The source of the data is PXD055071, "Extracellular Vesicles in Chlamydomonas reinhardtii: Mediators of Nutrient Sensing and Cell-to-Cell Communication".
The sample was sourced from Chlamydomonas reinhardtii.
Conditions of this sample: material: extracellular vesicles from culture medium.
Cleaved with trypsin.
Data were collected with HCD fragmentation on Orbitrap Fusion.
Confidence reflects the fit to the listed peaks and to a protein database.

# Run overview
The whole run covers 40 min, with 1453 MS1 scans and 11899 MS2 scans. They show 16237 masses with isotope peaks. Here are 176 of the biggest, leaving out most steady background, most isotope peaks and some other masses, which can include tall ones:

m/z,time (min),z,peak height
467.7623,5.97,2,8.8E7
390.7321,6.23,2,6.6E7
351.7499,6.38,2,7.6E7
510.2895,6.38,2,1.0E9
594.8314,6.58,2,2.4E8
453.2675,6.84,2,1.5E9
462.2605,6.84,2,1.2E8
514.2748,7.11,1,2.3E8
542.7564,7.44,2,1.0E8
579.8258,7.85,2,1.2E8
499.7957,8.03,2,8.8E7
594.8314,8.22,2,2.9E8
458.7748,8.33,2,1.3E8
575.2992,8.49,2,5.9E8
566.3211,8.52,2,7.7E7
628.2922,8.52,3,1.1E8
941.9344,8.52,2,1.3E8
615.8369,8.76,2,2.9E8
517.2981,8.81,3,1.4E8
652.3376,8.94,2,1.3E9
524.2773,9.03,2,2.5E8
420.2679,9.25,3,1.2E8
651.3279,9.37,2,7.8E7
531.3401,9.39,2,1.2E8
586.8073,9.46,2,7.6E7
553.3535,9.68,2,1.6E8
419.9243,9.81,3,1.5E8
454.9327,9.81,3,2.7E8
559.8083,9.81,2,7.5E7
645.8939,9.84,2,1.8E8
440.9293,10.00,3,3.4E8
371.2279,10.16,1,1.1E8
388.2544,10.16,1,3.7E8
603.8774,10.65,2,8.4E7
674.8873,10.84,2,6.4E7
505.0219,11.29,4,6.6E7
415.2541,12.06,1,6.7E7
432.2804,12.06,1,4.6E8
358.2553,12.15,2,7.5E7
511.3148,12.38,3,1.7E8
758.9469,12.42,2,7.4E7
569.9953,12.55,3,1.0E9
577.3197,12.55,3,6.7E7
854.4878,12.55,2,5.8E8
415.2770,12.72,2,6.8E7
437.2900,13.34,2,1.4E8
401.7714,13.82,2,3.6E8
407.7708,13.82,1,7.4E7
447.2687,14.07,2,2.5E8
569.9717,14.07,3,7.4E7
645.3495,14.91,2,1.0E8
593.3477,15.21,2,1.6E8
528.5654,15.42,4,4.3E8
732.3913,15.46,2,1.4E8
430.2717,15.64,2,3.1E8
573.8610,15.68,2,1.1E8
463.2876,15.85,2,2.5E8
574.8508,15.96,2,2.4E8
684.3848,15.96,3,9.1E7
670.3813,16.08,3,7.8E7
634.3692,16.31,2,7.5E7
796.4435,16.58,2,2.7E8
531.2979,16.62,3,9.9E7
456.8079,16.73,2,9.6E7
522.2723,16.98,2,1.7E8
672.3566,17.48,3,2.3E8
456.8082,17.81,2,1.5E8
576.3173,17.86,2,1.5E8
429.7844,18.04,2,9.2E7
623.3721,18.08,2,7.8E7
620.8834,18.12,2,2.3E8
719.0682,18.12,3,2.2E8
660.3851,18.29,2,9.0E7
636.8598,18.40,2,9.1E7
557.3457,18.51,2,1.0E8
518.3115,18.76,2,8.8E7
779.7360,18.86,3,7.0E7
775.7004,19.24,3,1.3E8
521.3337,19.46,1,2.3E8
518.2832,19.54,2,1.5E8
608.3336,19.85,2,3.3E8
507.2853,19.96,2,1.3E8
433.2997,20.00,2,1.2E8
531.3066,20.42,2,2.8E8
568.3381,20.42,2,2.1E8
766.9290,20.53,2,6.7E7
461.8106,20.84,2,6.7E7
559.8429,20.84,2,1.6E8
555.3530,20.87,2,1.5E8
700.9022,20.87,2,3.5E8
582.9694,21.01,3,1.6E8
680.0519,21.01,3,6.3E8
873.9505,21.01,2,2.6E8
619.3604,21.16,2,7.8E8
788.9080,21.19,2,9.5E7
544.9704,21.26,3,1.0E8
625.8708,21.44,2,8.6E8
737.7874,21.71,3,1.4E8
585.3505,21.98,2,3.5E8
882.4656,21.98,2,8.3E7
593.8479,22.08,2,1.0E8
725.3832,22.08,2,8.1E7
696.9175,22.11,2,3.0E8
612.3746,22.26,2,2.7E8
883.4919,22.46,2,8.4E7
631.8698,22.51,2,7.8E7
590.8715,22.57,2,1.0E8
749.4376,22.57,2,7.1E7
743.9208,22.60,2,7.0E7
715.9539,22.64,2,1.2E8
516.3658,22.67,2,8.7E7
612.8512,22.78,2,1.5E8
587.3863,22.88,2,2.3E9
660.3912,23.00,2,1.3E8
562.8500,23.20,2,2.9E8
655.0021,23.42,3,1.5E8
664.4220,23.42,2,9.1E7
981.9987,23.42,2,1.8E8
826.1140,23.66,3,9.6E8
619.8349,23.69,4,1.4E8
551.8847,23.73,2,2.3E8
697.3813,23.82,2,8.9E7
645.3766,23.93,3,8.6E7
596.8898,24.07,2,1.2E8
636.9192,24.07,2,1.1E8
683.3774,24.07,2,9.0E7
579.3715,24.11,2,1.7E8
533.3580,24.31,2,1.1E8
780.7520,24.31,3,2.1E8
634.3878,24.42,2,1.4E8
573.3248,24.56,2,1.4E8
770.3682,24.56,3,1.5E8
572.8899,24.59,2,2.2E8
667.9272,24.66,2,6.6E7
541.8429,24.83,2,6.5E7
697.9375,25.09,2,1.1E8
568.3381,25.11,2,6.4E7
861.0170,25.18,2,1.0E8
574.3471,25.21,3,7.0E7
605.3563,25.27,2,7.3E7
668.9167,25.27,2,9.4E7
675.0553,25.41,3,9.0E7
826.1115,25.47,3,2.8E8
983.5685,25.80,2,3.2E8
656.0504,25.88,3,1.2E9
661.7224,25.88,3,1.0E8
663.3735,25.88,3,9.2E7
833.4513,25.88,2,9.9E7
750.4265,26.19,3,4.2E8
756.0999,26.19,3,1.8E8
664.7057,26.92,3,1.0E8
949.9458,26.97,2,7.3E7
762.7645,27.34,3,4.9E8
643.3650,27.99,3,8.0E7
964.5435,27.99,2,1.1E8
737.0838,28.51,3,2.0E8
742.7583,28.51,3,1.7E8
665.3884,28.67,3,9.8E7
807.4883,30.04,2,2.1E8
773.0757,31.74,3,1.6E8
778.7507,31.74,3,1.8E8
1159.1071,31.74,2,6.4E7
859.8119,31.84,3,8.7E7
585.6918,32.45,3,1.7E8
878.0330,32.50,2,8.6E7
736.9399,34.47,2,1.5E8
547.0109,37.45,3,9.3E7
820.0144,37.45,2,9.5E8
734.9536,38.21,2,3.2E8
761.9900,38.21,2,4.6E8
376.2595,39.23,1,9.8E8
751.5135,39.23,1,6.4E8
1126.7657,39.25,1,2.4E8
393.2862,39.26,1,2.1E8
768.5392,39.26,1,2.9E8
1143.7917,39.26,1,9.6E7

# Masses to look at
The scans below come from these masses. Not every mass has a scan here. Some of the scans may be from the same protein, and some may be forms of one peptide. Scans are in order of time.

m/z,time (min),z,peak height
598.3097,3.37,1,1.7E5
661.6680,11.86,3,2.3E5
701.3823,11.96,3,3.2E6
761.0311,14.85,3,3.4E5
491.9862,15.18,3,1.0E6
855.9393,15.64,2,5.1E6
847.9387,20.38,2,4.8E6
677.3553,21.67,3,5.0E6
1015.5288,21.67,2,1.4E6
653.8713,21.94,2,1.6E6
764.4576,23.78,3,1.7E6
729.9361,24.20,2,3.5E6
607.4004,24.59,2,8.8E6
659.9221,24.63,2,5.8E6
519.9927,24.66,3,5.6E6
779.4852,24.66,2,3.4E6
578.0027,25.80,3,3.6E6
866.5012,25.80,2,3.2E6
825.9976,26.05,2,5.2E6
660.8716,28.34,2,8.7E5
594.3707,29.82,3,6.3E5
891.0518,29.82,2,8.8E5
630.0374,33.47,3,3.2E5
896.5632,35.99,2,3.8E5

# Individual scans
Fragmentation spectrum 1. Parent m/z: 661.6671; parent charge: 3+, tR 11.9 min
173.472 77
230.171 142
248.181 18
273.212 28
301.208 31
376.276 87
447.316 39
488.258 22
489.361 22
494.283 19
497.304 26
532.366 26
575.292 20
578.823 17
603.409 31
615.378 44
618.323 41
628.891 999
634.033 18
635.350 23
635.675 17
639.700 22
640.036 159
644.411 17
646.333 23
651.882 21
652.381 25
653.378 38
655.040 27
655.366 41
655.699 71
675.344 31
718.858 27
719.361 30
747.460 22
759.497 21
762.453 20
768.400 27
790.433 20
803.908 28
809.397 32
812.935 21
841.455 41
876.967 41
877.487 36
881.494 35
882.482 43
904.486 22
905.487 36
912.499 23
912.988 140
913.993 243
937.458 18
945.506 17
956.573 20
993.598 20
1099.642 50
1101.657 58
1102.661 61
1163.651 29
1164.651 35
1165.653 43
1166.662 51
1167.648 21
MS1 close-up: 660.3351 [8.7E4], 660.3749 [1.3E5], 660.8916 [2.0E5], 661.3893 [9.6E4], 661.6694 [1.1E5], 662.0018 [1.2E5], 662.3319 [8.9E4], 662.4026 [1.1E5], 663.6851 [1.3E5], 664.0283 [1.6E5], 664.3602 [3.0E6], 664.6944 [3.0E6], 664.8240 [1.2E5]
Interpretation: [+229.1629]-YTPAQQGAQYASGAGQR - good, 90%
What each peak is:
488.258  y5
575.292  y6
646.333  y7
809.397  y8
937.458  y9
494.283  b2
790.433  b5
230.171  whole tag

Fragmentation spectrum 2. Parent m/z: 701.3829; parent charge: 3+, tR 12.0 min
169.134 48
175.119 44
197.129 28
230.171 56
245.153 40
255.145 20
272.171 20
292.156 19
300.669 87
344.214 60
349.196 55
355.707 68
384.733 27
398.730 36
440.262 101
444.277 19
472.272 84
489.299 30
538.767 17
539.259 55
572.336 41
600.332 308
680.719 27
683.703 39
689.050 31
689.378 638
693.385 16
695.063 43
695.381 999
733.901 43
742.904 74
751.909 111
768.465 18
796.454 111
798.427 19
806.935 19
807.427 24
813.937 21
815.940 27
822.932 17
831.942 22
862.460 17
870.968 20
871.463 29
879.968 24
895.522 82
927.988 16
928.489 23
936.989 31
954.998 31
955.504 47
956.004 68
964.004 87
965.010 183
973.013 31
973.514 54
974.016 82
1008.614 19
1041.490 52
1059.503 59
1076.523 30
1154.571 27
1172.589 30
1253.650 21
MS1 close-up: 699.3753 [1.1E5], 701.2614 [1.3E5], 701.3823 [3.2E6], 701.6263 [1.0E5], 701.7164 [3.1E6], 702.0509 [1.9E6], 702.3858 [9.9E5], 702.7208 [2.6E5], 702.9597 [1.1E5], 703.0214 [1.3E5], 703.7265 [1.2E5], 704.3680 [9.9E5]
Interpretation: none found

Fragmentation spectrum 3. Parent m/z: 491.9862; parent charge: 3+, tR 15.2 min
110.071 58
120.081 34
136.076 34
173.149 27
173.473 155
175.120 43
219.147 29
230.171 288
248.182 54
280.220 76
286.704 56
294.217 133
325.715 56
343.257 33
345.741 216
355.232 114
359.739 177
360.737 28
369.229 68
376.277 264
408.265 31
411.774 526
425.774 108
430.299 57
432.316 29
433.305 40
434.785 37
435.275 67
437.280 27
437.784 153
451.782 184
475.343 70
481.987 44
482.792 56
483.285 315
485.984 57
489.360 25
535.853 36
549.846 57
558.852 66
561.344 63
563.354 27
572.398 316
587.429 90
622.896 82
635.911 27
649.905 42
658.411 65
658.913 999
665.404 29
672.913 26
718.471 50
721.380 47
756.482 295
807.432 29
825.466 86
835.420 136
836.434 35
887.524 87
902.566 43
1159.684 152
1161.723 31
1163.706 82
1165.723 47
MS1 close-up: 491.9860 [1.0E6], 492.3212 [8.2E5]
Interpretation: [+229.1629]-K[+229.1629]MPSPVK[+229.1629] - firm, 99%
What each peak is:
376.277  y1
475.343  y2
572.398  y3
286.704  y3^2+
756.482  y5
887.524  y6
587.429  b1
294.217  b1^2+
718.471  b2
359.739  b2^2+
408.265  b3^2+
451.782  b4^2+
549.846  b6^2+
485.984  parent-H2O^3+
230.171  whole tag

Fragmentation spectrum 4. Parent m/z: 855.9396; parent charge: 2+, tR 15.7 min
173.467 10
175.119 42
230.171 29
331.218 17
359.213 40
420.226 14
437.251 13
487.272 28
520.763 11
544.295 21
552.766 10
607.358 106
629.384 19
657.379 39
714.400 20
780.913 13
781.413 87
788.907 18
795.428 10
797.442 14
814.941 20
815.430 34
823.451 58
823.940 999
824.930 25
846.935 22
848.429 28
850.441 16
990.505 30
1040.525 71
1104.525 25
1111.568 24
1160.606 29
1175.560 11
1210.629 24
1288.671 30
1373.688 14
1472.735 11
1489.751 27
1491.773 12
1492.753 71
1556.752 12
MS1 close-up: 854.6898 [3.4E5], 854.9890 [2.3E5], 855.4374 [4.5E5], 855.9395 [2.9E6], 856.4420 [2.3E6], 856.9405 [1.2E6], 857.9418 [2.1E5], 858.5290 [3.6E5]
Interpretation: [+229.1629]-EQGLGM[+15.9949]QDAVYVR - firm, 99%
What each peak is:
175.119  y1
437.251  y3
607.358  y5
850.441  y7
359.213  b1
487.272  b2
544.295  b3
657.379  b4
714.400  b5
1104.525  b8
1175.560  b9
420.226  y3-NH3
990.505  y9-CH4SO
1160.606  y11-CH4SO
1288.671  y12-CH4SO
797.442  b6-CH4SO
1040.525  b8-CH4SO
1210.629  b10-CH4SO
1373.688  b11-CH4SO
331.218  a1
629.384  a4
823.940  parent-CH4SO^2+
846.935  parent-H2O^2+
230.171  whole tag

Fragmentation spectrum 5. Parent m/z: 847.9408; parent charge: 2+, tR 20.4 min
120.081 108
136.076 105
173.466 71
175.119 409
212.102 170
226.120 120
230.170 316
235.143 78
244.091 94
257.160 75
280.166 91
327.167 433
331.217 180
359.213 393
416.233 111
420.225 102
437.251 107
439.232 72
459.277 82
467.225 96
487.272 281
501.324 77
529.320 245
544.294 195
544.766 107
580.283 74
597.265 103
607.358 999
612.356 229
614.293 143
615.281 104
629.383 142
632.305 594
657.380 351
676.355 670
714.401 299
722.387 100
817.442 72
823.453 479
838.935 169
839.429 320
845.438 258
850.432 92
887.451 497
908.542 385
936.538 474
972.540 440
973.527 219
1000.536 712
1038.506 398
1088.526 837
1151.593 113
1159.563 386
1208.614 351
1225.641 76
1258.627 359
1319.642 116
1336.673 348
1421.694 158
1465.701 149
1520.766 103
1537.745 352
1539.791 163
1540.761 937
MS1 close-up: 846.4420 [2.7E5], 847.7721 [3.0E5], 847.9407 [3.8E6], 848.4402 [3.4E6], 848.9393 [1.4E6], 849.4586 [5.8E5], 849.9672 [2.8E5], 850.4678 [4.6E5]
Relative to scan 4, this peptide measures about 16.00 Da lighter. The peaks in common include scan 4's b1, b2, b3, b4, b5, y1, y3 and y5. Shifted by that mass: that scan's b8 to 1088.526, b9 to 1159.563.
Interpretation: [+229.1629]-EQGLGMQDAVYVR - firm, 99%
What each peak is:
175.119  y1
437.251  y3
607.358  y5
722.387  y6
1038.506  y9
1151.593  y10
1208.614  y11
1336.673  y12
359.213  b1
487.272  b2
544.294  b3
657.380  b4
714.401  b5
845.438  b6
1088.526  b8
1159.563  b9
1258.627  b10
1421.694  b11
1520.766  b12
257.160  y2-NH3
420.225  y3-NH3
1319.642  y12-NH3
331.217  a1
459.277  a2
629.383  a4
817.442  a6
838.935  parent-H2O^2+
839.429  parent-NH3^2+
244.091  int. QD
136.076  Y immonium
230.170  whole tag

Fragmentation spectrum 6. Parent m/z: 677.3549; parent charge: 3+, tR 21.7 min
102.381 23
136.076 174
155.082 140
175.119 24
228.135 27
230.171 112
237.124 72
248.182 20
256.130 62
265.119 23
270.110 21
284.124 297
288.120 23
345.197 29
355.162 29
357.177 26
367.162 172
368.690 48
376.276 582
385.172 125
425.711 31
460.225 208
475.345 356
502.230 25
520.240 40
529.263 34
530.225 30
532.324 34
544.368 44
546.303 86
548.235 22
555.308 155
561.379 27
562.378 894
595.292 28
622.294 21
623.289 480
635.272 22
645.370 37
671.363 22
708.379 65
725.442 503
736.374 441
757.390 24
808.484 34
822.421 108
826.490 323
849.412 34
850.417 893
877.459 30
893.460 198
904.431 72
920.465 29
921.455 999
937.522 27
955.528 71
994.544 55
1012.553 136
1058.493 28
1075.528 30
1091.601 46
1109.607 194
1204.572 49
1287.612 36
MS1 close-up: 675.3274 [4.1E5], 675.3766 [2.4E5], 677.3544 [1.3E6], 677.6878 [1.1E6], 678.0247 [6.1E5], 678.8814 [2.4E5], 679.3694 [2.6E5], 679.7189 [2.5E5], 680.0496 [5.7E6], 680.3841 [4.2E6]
Interpretation: [+229.1629]-DDYLNAPGETYSVK[+229.1629] - firm, 99%
What each peak is:
376.276  y1
475.345  y2
562.378  y3
725.442  y4
826.490  y5
955.528  y6
1012.553  y7
1109.607  y8
555.308  y8^2+
345.197  b1
460.225  b2
623.289  b3
736.374  b4
850.417  b5
921.455  b6
1075.528  b8
1204.572  b9
544.368  y3-H2O
808.484  y5-H2O
937.522  y6-H2O
994.544  y7-H2O
1091.601  y8-H2O
546.303  y8-H2O^2+
904.431  b6-NH3
1058.493  b8-NH3
1287.612  b10-H2O
595.292  a3
708.379  a4
822.421  a5
893.460  a6
155.082  int. PG
228.135  int. LN
237.124  int. TY-CO
265.119  int. TY
270.110  int. GET-H2O
284.124  int. PGE
288.120  int. GET
355.162  int. APGE
385.172  int. PGET
548.235  int. PGETY
635.272  int. PGETYS
136.076  Y immonium
230.171  whole tag

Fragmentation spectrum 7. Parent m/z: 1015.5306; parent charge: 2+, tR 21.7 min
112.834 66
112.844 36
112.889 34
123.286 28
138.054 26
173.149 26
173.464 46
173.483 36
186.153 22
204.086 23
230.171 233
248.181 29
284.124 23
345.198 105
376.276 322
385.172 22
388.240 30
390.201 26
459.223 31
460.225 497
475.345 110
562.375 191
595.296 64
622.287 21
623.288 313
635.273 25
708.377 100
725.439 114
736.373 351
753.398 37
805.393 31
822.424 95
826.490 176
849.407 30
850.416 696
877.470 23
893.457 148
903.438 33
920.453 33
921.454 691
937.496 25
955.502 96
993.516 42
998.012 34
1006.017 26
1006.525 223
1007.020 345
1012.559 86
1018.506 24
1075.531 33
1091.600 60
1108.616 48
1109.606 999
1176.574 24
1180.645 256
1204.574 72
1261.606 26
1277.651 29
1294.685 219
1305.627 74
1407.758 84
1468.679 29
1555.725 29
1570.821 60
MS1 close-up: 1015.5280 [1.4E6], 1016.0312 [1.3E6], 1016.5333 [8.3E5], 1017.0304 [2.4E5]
The same neutral mass as scan 6, at another charge and at about the same time. Shared peaks include scan 6's b9, y1, y2, y3, y4, y5, y7 and y8.
Interpretation: [+229.1629]-DDYLNAPGETYSVK[+229.1629] - firm, 99%
What each peak is:
376.276  y1
475.345  y2
562.375  y3
725.439  y4
826.490  y5
1012.559  y7
1109.606  y8
1180.645  y9
1294.685  y10
1407.758  y11
1570.821  y12
345.198  b1
460.225  b2
623.288  b3
736.373  b4
850.416  b5
921.454  b6
1018.506  b7
1075.531  b8
1204.574  b9
1305.627  b10
1468.679  b11
1555.725  b12
1091.600  y8-H2O
1277.651  y10-NH3
903.438  b6-H2O
595.296  a3
708.377  a4
822.424  a5
893.457  a6
1176.574  a9
1006.525  parent-H2O^2+
1007.020  parent-NH3^2+
284.124  int. PGE
385.172  int. PGET
635.273  int. PGETYS
230.171  whole tag

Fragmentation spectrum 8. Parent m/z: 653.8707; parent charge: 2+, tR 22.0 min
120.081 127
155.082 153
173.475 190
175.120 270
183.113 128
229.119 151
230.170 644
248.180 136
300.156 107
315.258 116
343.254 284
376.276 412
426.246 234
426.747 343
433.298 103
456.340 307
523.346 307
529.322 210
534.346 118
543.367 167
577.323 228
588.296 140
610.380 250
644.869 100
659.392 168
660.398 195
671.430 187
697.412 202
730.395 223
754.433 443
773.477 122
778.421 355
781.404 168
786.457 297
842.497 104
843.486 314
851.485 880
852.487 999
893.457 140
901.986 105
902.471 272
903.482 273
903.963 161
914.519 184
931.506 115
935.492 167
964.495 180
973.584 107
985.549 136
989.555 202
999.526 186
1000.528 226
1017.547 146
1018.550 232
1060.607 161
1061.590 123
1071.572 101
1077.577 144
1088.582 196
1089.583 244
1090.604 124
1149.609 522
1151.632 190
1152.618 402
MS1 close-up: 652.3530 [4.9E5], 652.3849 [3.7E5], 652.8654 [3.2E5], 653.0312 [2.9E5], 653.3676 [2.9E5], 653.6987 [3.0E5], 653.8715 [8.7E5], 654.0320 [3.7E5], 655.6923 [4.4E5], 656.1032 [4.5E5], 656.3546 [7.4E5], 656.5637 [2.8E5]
Interpretation: [+229.1629]-LADSNIAAFR - firm, 99%
What each peak is:
175.120  y1
778.421  y7
893.457  y8
964.495  y9
343.254  b1
529.322  b3
730.395  b5
843.486  b6
914.519  b7
985.549  b8
315.258  a1
644.869  parent-H2O^2+
120.081  F immonium
230.170  whole tag

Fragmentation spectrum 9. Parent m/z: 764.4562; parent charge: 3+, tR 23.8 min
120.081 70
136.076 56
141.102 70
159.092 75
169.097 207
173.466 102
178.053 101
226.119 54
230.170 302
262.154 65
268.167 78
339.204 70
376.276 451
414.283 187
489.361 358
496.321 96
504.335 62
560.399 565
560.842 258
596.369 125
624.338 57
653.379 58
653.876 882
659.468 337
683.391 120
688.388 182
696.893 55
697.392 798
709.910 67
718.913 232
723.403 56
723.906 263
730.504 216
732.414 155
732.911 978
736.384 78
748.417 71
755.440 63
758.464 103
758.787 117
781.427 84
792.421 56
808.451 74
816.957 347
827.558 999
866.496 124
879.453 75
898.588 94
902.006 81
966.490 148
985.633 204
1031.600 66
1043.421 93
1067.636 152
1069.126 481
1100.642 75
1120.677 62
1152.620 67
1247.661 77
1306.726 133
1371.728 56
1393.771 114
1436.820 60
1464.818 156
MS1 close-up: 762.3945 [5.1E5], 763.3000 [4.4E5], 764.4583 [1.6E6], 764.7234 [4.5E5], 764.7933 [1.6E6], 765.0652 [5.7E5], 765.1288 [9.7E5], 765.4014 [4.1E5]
Interpretation: [+229.1629]-LK[+229.1629]QYEADSAPAVALK[+229.1629] - firm, 99%
What each peak is:
376.276  y1
489.361  y2
560.399  y3
659.468  y4
730.504  y5
827.558  y6
414.283  y6^2+
898.588  y7
985.633  y8
1100.642  y9
732.414  y12^2+
496.321  b4^2+
1120.677  b5
560.842  b5^2+
596.369  b6^2+
1306.726  b7
653.876  b7^2+
1393.771  b8
697.392  b8^2+
1464.818  b9
732.911  b9^2+
781.427  b10^2+
816.957  b11^2+
866.496  b12^2+
902.006  b13^2+
723.403  y12-H2O^2+
688.388  b8-H2O^2+
723.906  b9-H2O^2+
808.451  b11-NH3^2+
1436.820  a9
758.464  parent-H2O^3+
758.787  parent-NH3^3+
141.102  int. AP-CO
169.097  int. AP
268.167  int. PAV
339.204  int. APAV
136.076  Y immonium
230.170  whole tag

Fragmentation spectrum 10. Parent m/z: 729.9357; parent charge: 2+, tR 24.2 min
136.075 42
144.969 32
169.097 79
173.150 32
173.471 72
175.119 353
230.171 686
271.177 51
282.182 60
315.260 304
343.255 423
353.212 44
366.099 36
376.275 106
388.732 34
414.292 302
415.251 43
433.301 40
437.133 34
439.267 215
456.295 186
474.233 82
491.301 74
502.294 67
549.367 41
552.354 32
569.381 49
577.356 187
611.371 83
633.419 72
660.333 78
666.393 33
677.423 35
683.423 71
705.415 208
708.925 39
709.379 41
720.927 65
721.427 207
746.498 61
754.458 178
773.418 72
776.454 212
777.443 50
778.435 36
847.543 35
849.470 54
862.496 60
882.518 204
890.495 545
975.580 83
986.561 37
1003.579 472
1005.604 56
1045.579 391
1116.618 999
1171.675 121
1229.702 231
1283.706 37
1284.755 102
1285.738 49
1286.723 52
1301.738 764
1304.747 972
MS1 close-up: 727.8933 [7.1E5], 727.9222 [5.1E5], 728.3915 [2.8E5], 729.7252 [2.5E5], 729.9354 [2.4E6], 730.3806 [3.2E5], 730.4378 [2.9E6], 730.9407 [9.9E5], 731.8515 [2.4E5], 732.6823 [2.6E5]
Interpretation: [+229.1629]-IAYQANLPAIR - firm, 99%
What each peak is:
175.119  y1
456.295  y4
569.381  y5
683.423  y6
754.458  y7
882.518  y8
1045.579  y9
1116.618  y10
343.255  b1
414.292  b2
577.356  b3
705.415  b4
776.454  b5
890.495  b6
1003.579  b7
1171.675  b9
1284.755  b10
271.177  y2-NH3
439.267  y4-NH3
552.354  y5-NH3
666.393  y6-NH3
986.561  b7-NH3
315.260  a1
549.367  a3
677.423  a4
862.496  a6
975.580  a7
720.927  parent-H2O^2+
721.427  parent-NH3^2+
169.097  int. PA
282.182  int. LPA
136.075  Y immonium
230.171  whole tag

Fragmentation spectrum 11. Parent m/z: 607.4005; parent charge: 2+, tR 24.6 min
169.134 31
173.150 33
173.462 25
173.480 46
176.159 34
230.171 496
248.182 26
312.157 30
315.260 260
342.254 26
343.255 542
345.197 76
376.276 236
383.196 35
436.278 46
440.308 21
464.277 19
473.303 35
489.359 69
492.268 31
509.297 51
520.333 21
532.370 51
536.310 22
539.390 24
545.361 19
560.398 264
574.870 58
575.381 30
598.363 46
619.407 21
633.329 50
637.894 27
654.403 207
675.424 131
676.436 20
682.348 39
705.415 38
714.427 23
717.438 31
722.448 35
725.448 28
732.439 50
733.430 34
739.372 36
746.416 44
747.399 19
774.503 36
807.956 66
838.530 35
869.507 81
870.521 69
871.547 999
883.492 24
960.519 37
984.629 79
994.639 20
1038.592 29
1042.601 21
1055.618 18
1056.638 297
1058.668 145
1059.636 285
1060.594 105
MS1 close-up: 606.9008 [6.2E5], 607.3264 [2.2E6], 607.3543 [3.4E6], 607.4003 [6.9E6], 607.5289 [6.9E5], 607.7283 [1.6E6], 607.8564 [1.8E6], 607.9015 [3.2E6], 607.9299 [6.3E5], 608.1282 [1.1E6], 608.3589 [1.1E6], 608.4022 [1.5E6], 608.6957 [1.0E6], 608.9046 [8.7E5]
Interpretation: [+229.1629]-LPVDAIK[+229.1629] - firm, 99%
What each peak is:
376.276  y1
489.359  y2
560.398  y3
675.424  y4
871.547  y6
436.278  y6^2+
343.255  b1
440.308  b2
654.403  b4
838.530  b6
315.260  a1
312.157  int. PVD
383.196  int. PVDA
230.171  whole tag

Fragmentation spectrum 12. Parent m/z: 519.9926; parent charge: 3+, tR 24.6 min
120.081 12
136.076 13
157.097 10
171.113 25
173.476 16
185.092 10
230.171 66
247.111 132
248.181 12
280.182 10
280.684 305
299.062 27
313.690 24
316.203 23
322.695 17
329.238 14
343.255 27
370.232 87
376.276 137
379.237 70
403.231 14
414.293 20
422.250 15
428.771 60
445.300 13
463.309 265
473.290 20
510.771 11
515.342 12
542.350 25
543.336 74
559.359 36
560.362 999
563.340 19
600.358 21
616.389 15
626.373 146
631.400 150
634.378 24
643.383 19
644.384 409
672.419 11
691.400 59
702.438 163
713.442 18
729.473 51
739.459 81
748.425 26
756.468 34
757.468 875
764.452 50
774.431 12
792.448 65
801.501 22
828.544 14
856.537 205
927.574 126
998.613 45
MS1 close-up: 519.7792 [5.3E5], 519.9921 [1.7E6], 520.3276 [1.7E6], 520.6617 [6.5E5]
Interpretation: [+229.1629]-LAETLVAAPSK[+229.1629] - firm, 99%
What each peak is:
376.276  y1
463.309  y2
560.362  y3
280.684  y3^2+
631.400  y4
316.203  y4^2+
702.438  y5
801.501  y6
343.255  b1
414.293  b2
543.336  b3
644.384  b4
757.468  b5
856.537  b6
927.574  b7
998.613  b8
445.300  y2-H2O
542.350  y3-H2O
626.373  b4-H2O
739.459  b5-H2O
515.342  a3
616.389  a4
729.473  a5
828.544  a6
157.097  int. PS-CO
171.113  int. VA
185.092  int. PS
230.171  whole tag

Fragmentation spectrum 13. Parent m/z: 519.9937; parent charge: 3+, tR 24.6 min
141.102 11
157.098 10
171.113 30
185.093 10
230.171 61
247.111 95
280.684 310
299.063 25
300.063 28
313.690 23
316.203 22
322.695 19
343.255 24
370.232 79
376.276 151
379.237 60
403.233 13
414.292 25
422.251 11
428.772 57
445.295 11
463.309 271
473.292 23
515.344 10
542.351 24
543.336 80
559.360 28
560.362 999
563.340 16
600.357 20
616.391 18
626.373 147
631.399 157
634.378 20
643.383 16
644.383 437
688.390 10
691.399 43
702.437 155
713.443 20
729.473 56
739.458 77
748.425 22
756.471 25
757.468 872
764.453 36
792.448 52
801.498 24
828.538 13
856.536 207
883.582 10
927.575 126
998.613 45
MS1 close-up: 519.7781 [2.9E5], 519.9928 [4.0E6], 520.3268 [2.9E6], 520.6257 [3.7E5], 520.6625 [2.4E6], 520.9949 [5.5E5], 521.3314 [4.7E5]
Same precursor as scan 12 and at about the same time. The peaks in common include scan 12's y1, y2, y3, y3^2+, y4, y4^2+, y5 and y6.
Interpretation: [+229.1629]-LAETLVAAPSK[+229.1629] - firm, 99%
What each peak is:
376.276  y1
463.309  y2
560.362  y3
280.684  y3^2+
631.399  y4
316.203  y4^2+
702.437  y5
801.498  y6
343.255  b1
414.292  b2
543.336  b3
644.383  b4
757.468  b5
856.536  b6
927.575  b7
998.613  b8
445.295  y2-H2O
542.351  y3-H2O
626.373  b4-H2O
739.458  b5-H2O
515.344  a3
616.391  a4
729.473  a5
828.538  a6
157.098  int. PS-CO
171.113  int. VA
185.093  int. PS
230.171  whole tag

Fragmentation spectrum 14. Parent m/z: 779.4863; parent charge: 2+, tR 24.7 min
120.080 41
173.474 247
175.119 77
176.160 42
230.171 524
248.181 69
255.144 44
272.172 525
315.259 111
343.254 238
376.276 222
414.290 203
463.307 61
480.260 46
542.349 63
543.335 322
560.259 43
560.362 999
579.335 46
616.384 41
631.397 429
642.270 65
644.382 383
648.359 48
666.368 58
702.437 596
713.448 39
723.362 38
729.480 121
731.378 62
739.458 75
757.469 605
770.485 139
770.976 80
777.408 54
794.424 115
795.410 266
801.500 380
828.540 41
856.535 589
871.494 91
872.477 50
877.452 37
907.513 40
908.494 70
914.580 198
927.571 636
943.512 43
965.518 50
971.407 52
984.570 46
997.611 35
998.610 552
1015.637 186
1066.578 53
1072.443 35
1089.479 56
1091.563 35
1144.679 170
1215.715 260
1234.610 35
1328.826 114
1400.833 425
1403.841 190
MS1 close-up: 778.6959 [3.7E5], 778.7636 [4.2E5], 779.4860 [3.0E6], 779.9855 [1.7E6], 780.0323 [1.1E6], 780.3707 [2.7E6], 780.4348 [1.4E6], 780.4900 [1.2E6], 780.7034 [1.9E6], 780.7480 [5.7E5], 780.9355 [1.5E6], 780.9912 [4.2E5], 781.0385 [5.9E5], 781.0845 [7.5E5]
Same neutral mass as scan 13, at another charge and at about the same time. The peaks in common include that scan's b7, b8, y1, y2, y3, y4, y5 and y6.
Interpretation: [+229.1629]-LAETLVAAPSK[+229.1629] - firm, 99%
What each peak is:
376.276  y1
463.307  y2
560.362  y3
631.397  y4
702.437  y5
801.500  y6
914.580  y7
1015.637  y8
1144.679  y9
1215.715  y10
343.254  b1
414.290  b2
543.335  b3
644.382  b4
757.469  b5
856.535  b6
927.571  b7
998.610  b8
542.349  y3-H2O
739.458  b5-H2O
315.259  a1
616.384  a4
828.540  a6
770.485  parent-H2O^2+
770.976  parent-NH3^2+
230.171  whole tag

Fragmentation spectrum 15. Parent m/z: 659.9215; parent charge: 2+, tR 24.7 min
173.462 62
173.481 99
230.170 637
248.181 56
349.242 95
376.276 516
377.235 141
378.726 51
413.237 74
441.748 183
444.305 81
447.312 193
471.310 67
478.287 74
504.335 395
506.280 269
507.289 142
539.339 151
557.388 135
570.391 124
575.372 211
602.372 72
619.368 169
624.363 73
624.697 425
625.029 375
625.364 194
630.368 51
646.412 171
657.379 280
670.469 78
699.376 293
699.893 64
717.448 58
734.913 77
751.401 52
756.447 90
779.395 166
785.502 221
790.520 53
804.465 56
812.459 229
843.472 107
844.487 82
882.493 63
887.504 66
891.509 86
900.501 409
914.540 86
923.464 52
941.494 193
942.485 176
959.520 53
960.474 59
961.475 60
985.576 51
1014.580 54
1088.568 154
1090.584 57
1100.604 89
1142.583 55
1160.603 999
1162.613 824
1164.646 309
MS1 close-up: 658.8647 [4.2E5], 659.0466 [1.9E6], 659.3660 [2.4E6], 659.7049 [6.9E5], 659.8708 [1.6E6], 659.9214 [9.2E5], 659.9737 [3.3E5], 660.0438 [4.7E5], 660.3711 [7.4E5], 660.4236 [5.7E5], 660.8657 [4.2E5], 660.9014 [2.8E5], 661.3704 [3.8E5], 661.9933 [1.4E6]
Interpretation: [+229.1629]-DALTTLVK[+229.1629] - fair, 75%
What each peak is:
376.276  y1
790.520  y5
630.368  b4
844.487  b6
602.372  a4
230.170  whole tag

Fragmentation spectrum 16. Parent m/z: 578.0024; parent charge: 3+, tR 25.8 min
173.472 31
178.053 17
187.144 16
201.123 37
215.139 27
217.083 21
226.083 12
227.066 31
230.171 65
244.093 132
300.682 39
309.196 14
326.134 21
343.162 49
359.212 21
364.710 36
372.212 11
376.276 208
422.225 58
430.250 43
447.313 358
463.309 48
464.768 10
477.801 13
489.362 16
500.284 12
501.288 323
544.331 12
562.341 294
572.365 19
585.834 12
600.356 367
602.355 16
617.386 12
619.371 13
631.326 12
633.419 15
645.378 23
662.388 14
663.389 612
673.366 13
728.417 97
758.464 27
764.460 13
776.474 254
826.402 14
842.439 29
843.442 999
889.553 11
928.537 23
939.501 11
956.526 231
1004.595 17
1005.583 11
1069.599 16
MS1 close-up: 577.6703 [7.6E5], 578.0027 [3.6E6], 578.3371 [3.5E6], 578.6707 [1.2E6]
Interpretation: [+229.1629]-EAAVQDIITDAK[+229.1629] - firm, 99%
What each peak is:
376.276  y1
447.313  y2
562.341  y3
663.389  y4
776.474  y5
889.553  y6
359.212  b1
430.250  b2
501.288  b3
600.356  b4
728.417  b5
843.442  b6
956.526  b7
544.331  y3-H2O
645.378  y4-H2O
758.464  y5-H2O
939.501  b7-NH3
572.365  a4
928.537  a7
187.144  int. IT-CO
215.139  int. IT
217.083  int. TD
244.093  int. QD
343.162  int. VQD
230.171  whole tag

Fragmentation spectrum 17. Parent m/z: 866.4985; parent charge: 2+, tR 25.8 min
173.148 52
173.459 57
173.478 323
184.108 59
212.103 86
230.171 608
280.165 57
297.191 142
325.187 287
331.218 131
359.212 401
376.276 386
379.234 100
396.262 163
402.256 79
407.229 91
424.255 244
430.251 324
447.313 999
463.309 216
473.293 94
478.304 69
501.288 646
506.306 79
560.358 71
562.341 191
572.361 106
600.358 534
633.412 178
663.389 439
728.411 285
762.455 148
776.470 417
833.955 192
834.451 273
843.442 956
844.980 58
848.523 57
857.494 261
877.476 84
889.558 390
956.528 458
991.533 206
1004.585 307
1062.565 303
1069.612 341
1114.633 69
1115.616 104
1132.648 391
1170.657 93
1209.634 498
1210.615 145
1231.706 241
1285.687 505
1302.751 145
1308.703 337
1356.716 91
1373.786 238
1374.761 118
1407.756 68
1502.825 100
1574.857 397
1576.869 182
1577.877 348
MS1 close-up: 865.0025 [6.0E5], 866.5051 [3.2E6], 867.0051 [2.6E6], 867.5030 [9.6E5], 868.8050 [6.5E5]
Same neutral mass as scan 16, at another charge and at about the same time. Shared peaks include scan 16's b6, b7, y1, y2, y3, y4, y5 and y6.
Interpretation: [+229.1629]-EAAVQDIITDAK[+229.1629] - firm, 99%
What each peak is:
376.276  y1
447.313  y2
562.341  y3
663.389  y4
776.470  y5
889.558  y6
1004.585  y7
1132.648  y8
1231.706  y9
1302.751  y10
1373.786  y11
359.212  b1
430.251  b2
501.288  b3
600.358  b4
728.411  b5
843.442  b6
956.528  b7
1069.612  b8
1170.657  b9
1285.687  b10
1356.716  b11
1114.633  y8-H2O
1115.616  y8-NH3
331.218  a1
402.256  a2
473.293  a3
572.361  a4
857.494  parent-H2O^2+
230.171  whole tag

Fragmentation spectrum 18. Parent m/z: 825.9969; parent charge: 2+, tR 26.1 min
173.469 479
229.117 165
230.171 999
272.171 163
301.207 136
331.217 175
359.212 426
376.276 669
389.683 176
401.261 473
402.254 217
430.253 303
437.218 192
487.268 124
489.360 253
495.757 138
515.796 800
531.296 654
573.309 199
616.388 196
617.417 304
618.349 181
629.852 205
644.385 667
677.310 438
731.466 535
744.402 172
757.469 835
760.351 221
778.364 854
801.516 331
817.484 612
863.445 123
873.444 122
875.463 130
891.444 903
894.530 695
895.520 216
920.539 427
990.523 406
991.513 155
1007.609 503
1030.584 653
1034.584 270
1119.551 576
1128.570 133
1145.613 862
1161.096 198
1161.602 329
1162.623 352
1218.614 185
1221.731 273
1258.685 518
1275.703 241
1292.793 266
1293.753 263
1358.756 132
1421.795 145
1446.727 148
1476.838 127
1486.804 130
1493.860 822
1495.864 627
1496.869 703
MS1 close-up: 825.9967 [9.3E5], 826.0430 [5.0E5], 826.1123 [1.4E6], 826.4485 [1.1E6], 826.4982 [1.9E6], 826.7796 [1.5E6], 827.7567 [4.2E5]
Interpretation: [+229.1629]-EATLLYNQLK[+229.1629] - firm, 99%
What each peak is:
376.276  y1
489.360  y2
617.417  y3
731.466  y4
894.530  y5
1007.609  y6
1221.731  y8
1292.793  y9
359.212  b1
430.253  b2
531.296  b3
644.385  b4
757.469  b5
920.539  b6
1034.584  b7
1162.623  b8
1275.703  b9
1145.613  b8-NH3
1258.685  b9-NH3
331.217  a1
402.254  a2
616.388  a4
817.484  parent-NH3^2+
230.171  whole tag

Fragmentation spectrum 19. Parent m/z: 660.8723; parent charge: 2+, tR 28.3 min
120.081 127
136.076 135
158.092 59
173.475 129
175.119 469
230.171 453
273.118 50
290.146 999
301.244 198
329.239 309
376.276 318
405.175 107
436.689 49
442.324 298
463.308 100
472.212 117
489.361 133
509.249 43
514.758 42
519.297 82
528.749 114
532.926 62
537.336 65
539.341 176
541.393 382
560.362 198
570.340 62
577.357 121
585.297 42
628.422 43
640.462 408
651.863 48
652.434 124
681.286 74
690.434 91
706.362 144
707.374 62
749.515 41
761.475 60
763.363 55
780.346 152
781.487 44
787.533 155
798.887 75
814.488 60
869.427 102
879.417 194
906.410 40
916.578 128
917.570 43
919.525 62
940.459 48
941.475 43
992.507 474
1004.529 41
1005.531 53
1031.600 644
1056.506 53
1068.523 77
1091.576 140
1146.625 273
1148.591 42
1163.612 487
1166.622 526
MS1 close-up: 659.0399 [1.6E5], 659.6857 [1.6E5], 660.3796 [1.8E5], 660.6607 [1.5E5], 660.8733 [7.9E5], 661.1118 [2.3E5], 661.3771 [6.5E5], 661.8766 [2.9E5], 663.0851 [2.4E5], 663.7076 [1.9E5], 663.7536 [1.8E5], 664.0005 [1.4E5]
Interpretation: [+229.1629]-VLVVFEDDR - firm, 99%
What each peak is:
175.119  y1
290.146  y2
405.175  y3
681.286  y5
780.346  y6
879.417  y7
992.507  y8
329.239  b1
442.324  b2
541.393  b3
640.462  b4
787.533  b5
916.578  b6
1031.600  b7
1146.625  b8
158.092  y1-NH3
273.118  y2-NH3
301.244  a1
651.863  parent-H2O^2+
120.081  F immonium
230.171  whole tag

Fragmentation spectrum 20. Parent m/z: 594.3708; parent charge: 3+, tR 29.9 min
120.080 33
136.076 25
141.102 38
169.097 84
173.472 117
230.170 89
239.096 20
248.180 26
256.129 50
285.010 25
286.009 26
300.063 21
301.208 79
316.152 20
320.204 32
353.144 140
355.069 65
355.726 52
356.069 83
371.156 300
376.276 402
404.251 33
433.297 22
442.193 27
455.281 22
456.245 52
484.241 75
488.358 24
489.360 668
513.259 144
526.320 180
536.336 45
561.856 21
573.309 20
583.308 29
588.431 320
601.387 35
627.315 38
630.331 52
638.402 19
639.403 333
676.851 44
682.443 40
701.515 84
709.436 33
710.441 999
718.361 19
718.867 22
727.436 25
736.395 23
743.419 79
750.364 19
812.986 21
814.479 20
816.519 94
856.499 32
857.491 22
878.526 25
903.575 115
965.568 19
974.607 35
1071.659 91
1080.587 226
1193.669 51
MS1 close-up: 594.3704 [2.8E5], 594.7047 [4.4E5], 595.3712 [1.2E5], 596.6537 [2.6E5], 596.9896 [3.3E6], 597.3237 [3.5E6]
Interpretation: [+229.1629]-APGALAPASDLVLK[+229.1629] - firm, 99%
What each peak is:
376.276  y1
489.360  y2
588.431  y3
701.515  y4
903.575  y6
974.607  y7
1071.659  y8
536.336  y8^2+
301.208  b1
455.281  b3
526.320  b4
639.403  b5
710.441  b6
878.526  b8
965.568  b9
1080.587  b10
1193.669  b11
682.443  a6
141.102  int. AP-CO
169.097  int. AP
256.129  int. PAS
316.152  int. SDL
371.156  int. PASD
484.241  int. PASDL
583.308  int. PASDLV
230.170  whole tag

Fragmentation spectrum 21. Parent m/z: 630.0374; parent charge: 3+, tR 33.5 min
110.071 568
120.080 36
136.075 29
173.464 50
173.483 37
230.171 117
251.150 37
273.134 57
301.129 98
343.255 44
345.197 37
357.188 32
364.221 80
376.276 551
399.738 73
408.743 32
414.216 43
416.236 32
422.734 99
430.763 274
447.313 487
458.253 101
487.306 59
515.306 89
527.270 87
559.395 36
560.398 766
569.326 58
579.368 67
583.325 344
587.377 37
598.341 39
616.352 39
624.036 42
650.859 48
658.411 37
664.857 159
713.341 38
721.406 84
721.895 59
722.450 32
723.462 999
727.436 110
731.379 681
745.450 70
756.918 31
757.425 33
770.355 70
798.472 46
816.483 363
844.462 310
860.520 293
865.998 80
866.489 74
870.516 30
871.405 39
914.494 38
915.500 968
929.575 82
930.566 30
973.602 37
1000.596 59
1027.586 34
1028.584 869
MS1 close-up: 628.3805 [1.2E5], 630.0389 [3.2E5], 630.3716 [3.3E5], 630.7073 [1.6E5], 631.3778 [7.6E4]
Interpretation: [+229.1629]-DAVTDLALHYLAK[+229.1629] - firm, 99%
What each peak is:
376.276  y1
447.313  y2
560.398  y3
723.462  y4
860.520  y5
430.763  y5^2+
973.602  y6
487.306  y6^2+
579.368  y8^2+
345.197  b1
416.236  b2
515.306  b3
616.352  b4
731.379  b5
844.462  b6
915.500  b7
1028.584  b8
583.325  b9^2+
664.857  b10^2+
721.406  b11^2+
756.918  b12^2+
598.341  b4-H2O
1000.596  a8
624.036  parent-H2O^3+
251.150  int. LH
273.134  int. HY-CO
301.129  int. HY
414.216  int. LHY
110.071  H immonium
136.075  Y immonium
230.171  whole tag
757.425  b12^2+ iso1

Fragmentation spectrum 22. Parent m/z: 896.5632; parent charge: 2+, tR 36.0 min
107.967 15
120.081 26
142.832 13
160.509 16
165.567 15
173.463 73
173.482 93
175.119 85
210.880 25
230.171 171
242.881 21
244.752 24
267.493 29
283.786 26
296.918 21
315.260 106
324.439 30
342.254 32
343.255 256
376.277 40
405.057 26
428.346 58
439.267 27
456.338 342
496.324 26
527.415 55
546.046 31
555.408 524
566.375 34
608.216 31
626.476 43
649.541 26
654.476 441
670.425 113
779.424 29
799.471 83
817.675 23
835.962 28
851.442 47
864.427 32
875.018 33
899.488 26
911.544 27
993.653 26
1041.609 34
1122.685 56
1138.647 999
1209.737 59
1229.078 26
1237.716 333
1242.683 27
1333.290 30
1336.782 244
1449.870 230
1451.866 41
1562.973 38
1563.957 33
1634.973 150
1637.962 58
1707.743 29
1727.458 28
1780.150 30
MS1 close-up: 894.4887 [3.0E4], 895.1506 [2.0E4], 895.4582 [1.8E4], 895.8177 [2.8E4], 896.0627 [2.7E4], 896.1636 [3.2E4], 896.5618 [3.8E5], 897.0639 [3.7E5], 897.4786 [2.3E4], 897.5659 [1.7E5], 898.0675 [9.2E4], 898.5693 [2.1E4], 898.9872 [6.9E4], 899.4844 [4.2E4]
Interpretation: [+229.1629]-LLVVPLEESPVVLR - firm, 99%
What each peak is:
175.119  y1
670.425  y6
799.471  y7
1138.647  y10
1237.716  y11
1336.782  y12
1449.870  y13
343.255  b1
456.338  b2
555.408  b3
654.476  b4
993.653  b7
1209.737  b9
315.260  a1
428.346  a2
527.415  a3
230.171  whole tag

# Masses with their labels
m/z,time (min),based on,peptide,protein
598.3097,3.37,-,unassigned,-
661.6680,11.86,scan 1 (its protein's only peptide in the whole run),[+229.1629]-YTPAQQGAQYASGAGQR,SKI-interacting protein SKIP SNW domain-containing protein (A0A2K3E831) (rests on one peptide)
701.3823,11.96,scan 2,unassigned,-
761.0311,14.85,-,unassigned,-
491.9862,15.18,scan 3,[+229.1629]-K[+229.1629]MPSPVK[+229.1629],Uncharacterized protein (A8JDN4)
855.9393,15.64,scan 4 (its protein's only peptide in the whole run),[+229.1629]-EQGLGM[+15.9949]QDAVYVR,Uncharacterized protein (A0A2K3D657) (rests on one peptide)
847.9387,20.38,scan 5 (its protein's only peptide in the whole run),[+229.1629]-EQGLGMQDAVYVR,Uncharacterized protein (A0A2K3D657) (rests on one peptide)
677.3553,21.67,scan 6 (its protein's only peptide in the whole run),[+229.1629]-DDYLNAPGETYSVK[+229.1629],PETE (rests on one peptide)
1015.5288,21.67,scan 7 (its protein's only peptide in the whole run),[+229.1629]-DDYLNAPGETYSVK[+229.1629],PETE (rests on one peptide)
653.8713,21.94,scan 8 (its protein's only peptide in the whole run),[+229.1629]-LADSNIAAFR,Uncharacterized protein (A0A2K3DF70) (rests on one peptide)
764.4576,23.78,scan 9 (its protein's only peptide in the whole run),[+229.1629]-LK[+229.1629]QYEADSAPAVALK[+229.1629],PSAF (rests on one peptide)
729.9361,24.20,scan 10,[+229.1629]-IAYQANLPAIR,Uncharacterized protein (A8IW47)
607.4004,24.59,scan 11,[+229.1629]-LPVDAIK[+229.1629],Ysc84 actin-binding domain-containing protein (A0A2K3DW14)
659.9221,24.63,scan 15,[+229.1629]-DALTTLVK[+229.1629] (uncertain),"EF-hand domain-containing protein (A0A2K3DYQ5), if the peptide is right"
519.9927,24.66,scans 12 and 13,[+229.1629]-LAETLVAAPSK[+229.1629],Uncharacterized protein (A8JDN4)
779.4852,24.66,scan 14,[+229.1629]-LAETLVAAPSK[+229.1629],Uncharacterized protein (A8JDN4)
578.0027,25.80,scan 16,[+229.1629]-EAAVQDIITDAK[+229.1629],Uncharacterized protein (A8IW47)
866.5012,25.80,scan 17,[+229.1629]-EAAVQDIITDAK[+229.1629],Uncharacterized protein (A8IW47)
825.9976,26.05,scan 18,[+229.1629]-EATLLYNQLK[+229.1629],Ysc84 actin-binding domain-containing protein (A0A2K3DW14)
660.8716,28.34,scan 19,[+229.1629]-VLVVFEDDR,EF-hand domain-containing protein (A0A2K3DYQ5)
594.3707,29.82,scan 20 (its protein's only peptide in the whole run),[+229.1629]-APGALAPASDLVLK[+229.1629],Uncharacterized protein (A0A2K3CNG0) (rests on one peptide)
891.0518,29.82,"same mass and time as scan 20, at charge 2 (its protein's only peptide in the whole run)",[+229.1629]-APGALAPASDLVLK[+229.1629],Uncharacterized protein (A0A2K3CNG0) (rests on one peptide)
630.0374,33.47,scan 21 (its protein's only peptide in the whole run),[+229.1629]-DAVTDLALHYLAK[+229.1629],T-complex protein 1 subunit delta (A0A2K3DSK9) (rests on one peptide)
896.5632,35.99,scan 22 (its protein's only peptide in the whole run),[+229.1629]-LLVVPLEESPVVLR,Uncharacterized protein (A0A2K3E0R6) (rests on one peptide)

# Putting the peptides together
- Scans 3, 12, 13 and 14: 2 peptides of Uncharacterized protein (CHLRE_12g494750v5, A8JDN4). These scans cover residues 49-55 and 84-94 of its 166 residues.
- Scans 10, 16 and 17: 2 peptides of Uncharacterized protein (CHLRE_17g734500v5, A8IW47). These scans cover residues 86-97 and 210-220 of its 232 residues.
- Scans 11 and 18: 2 peptides of Ysc84 actin-binding domain-containing protein (CHLRE_03g156250v5, A0A2K3DW14). These scans cover residues 29-35 and 201-210 of its 213 residues.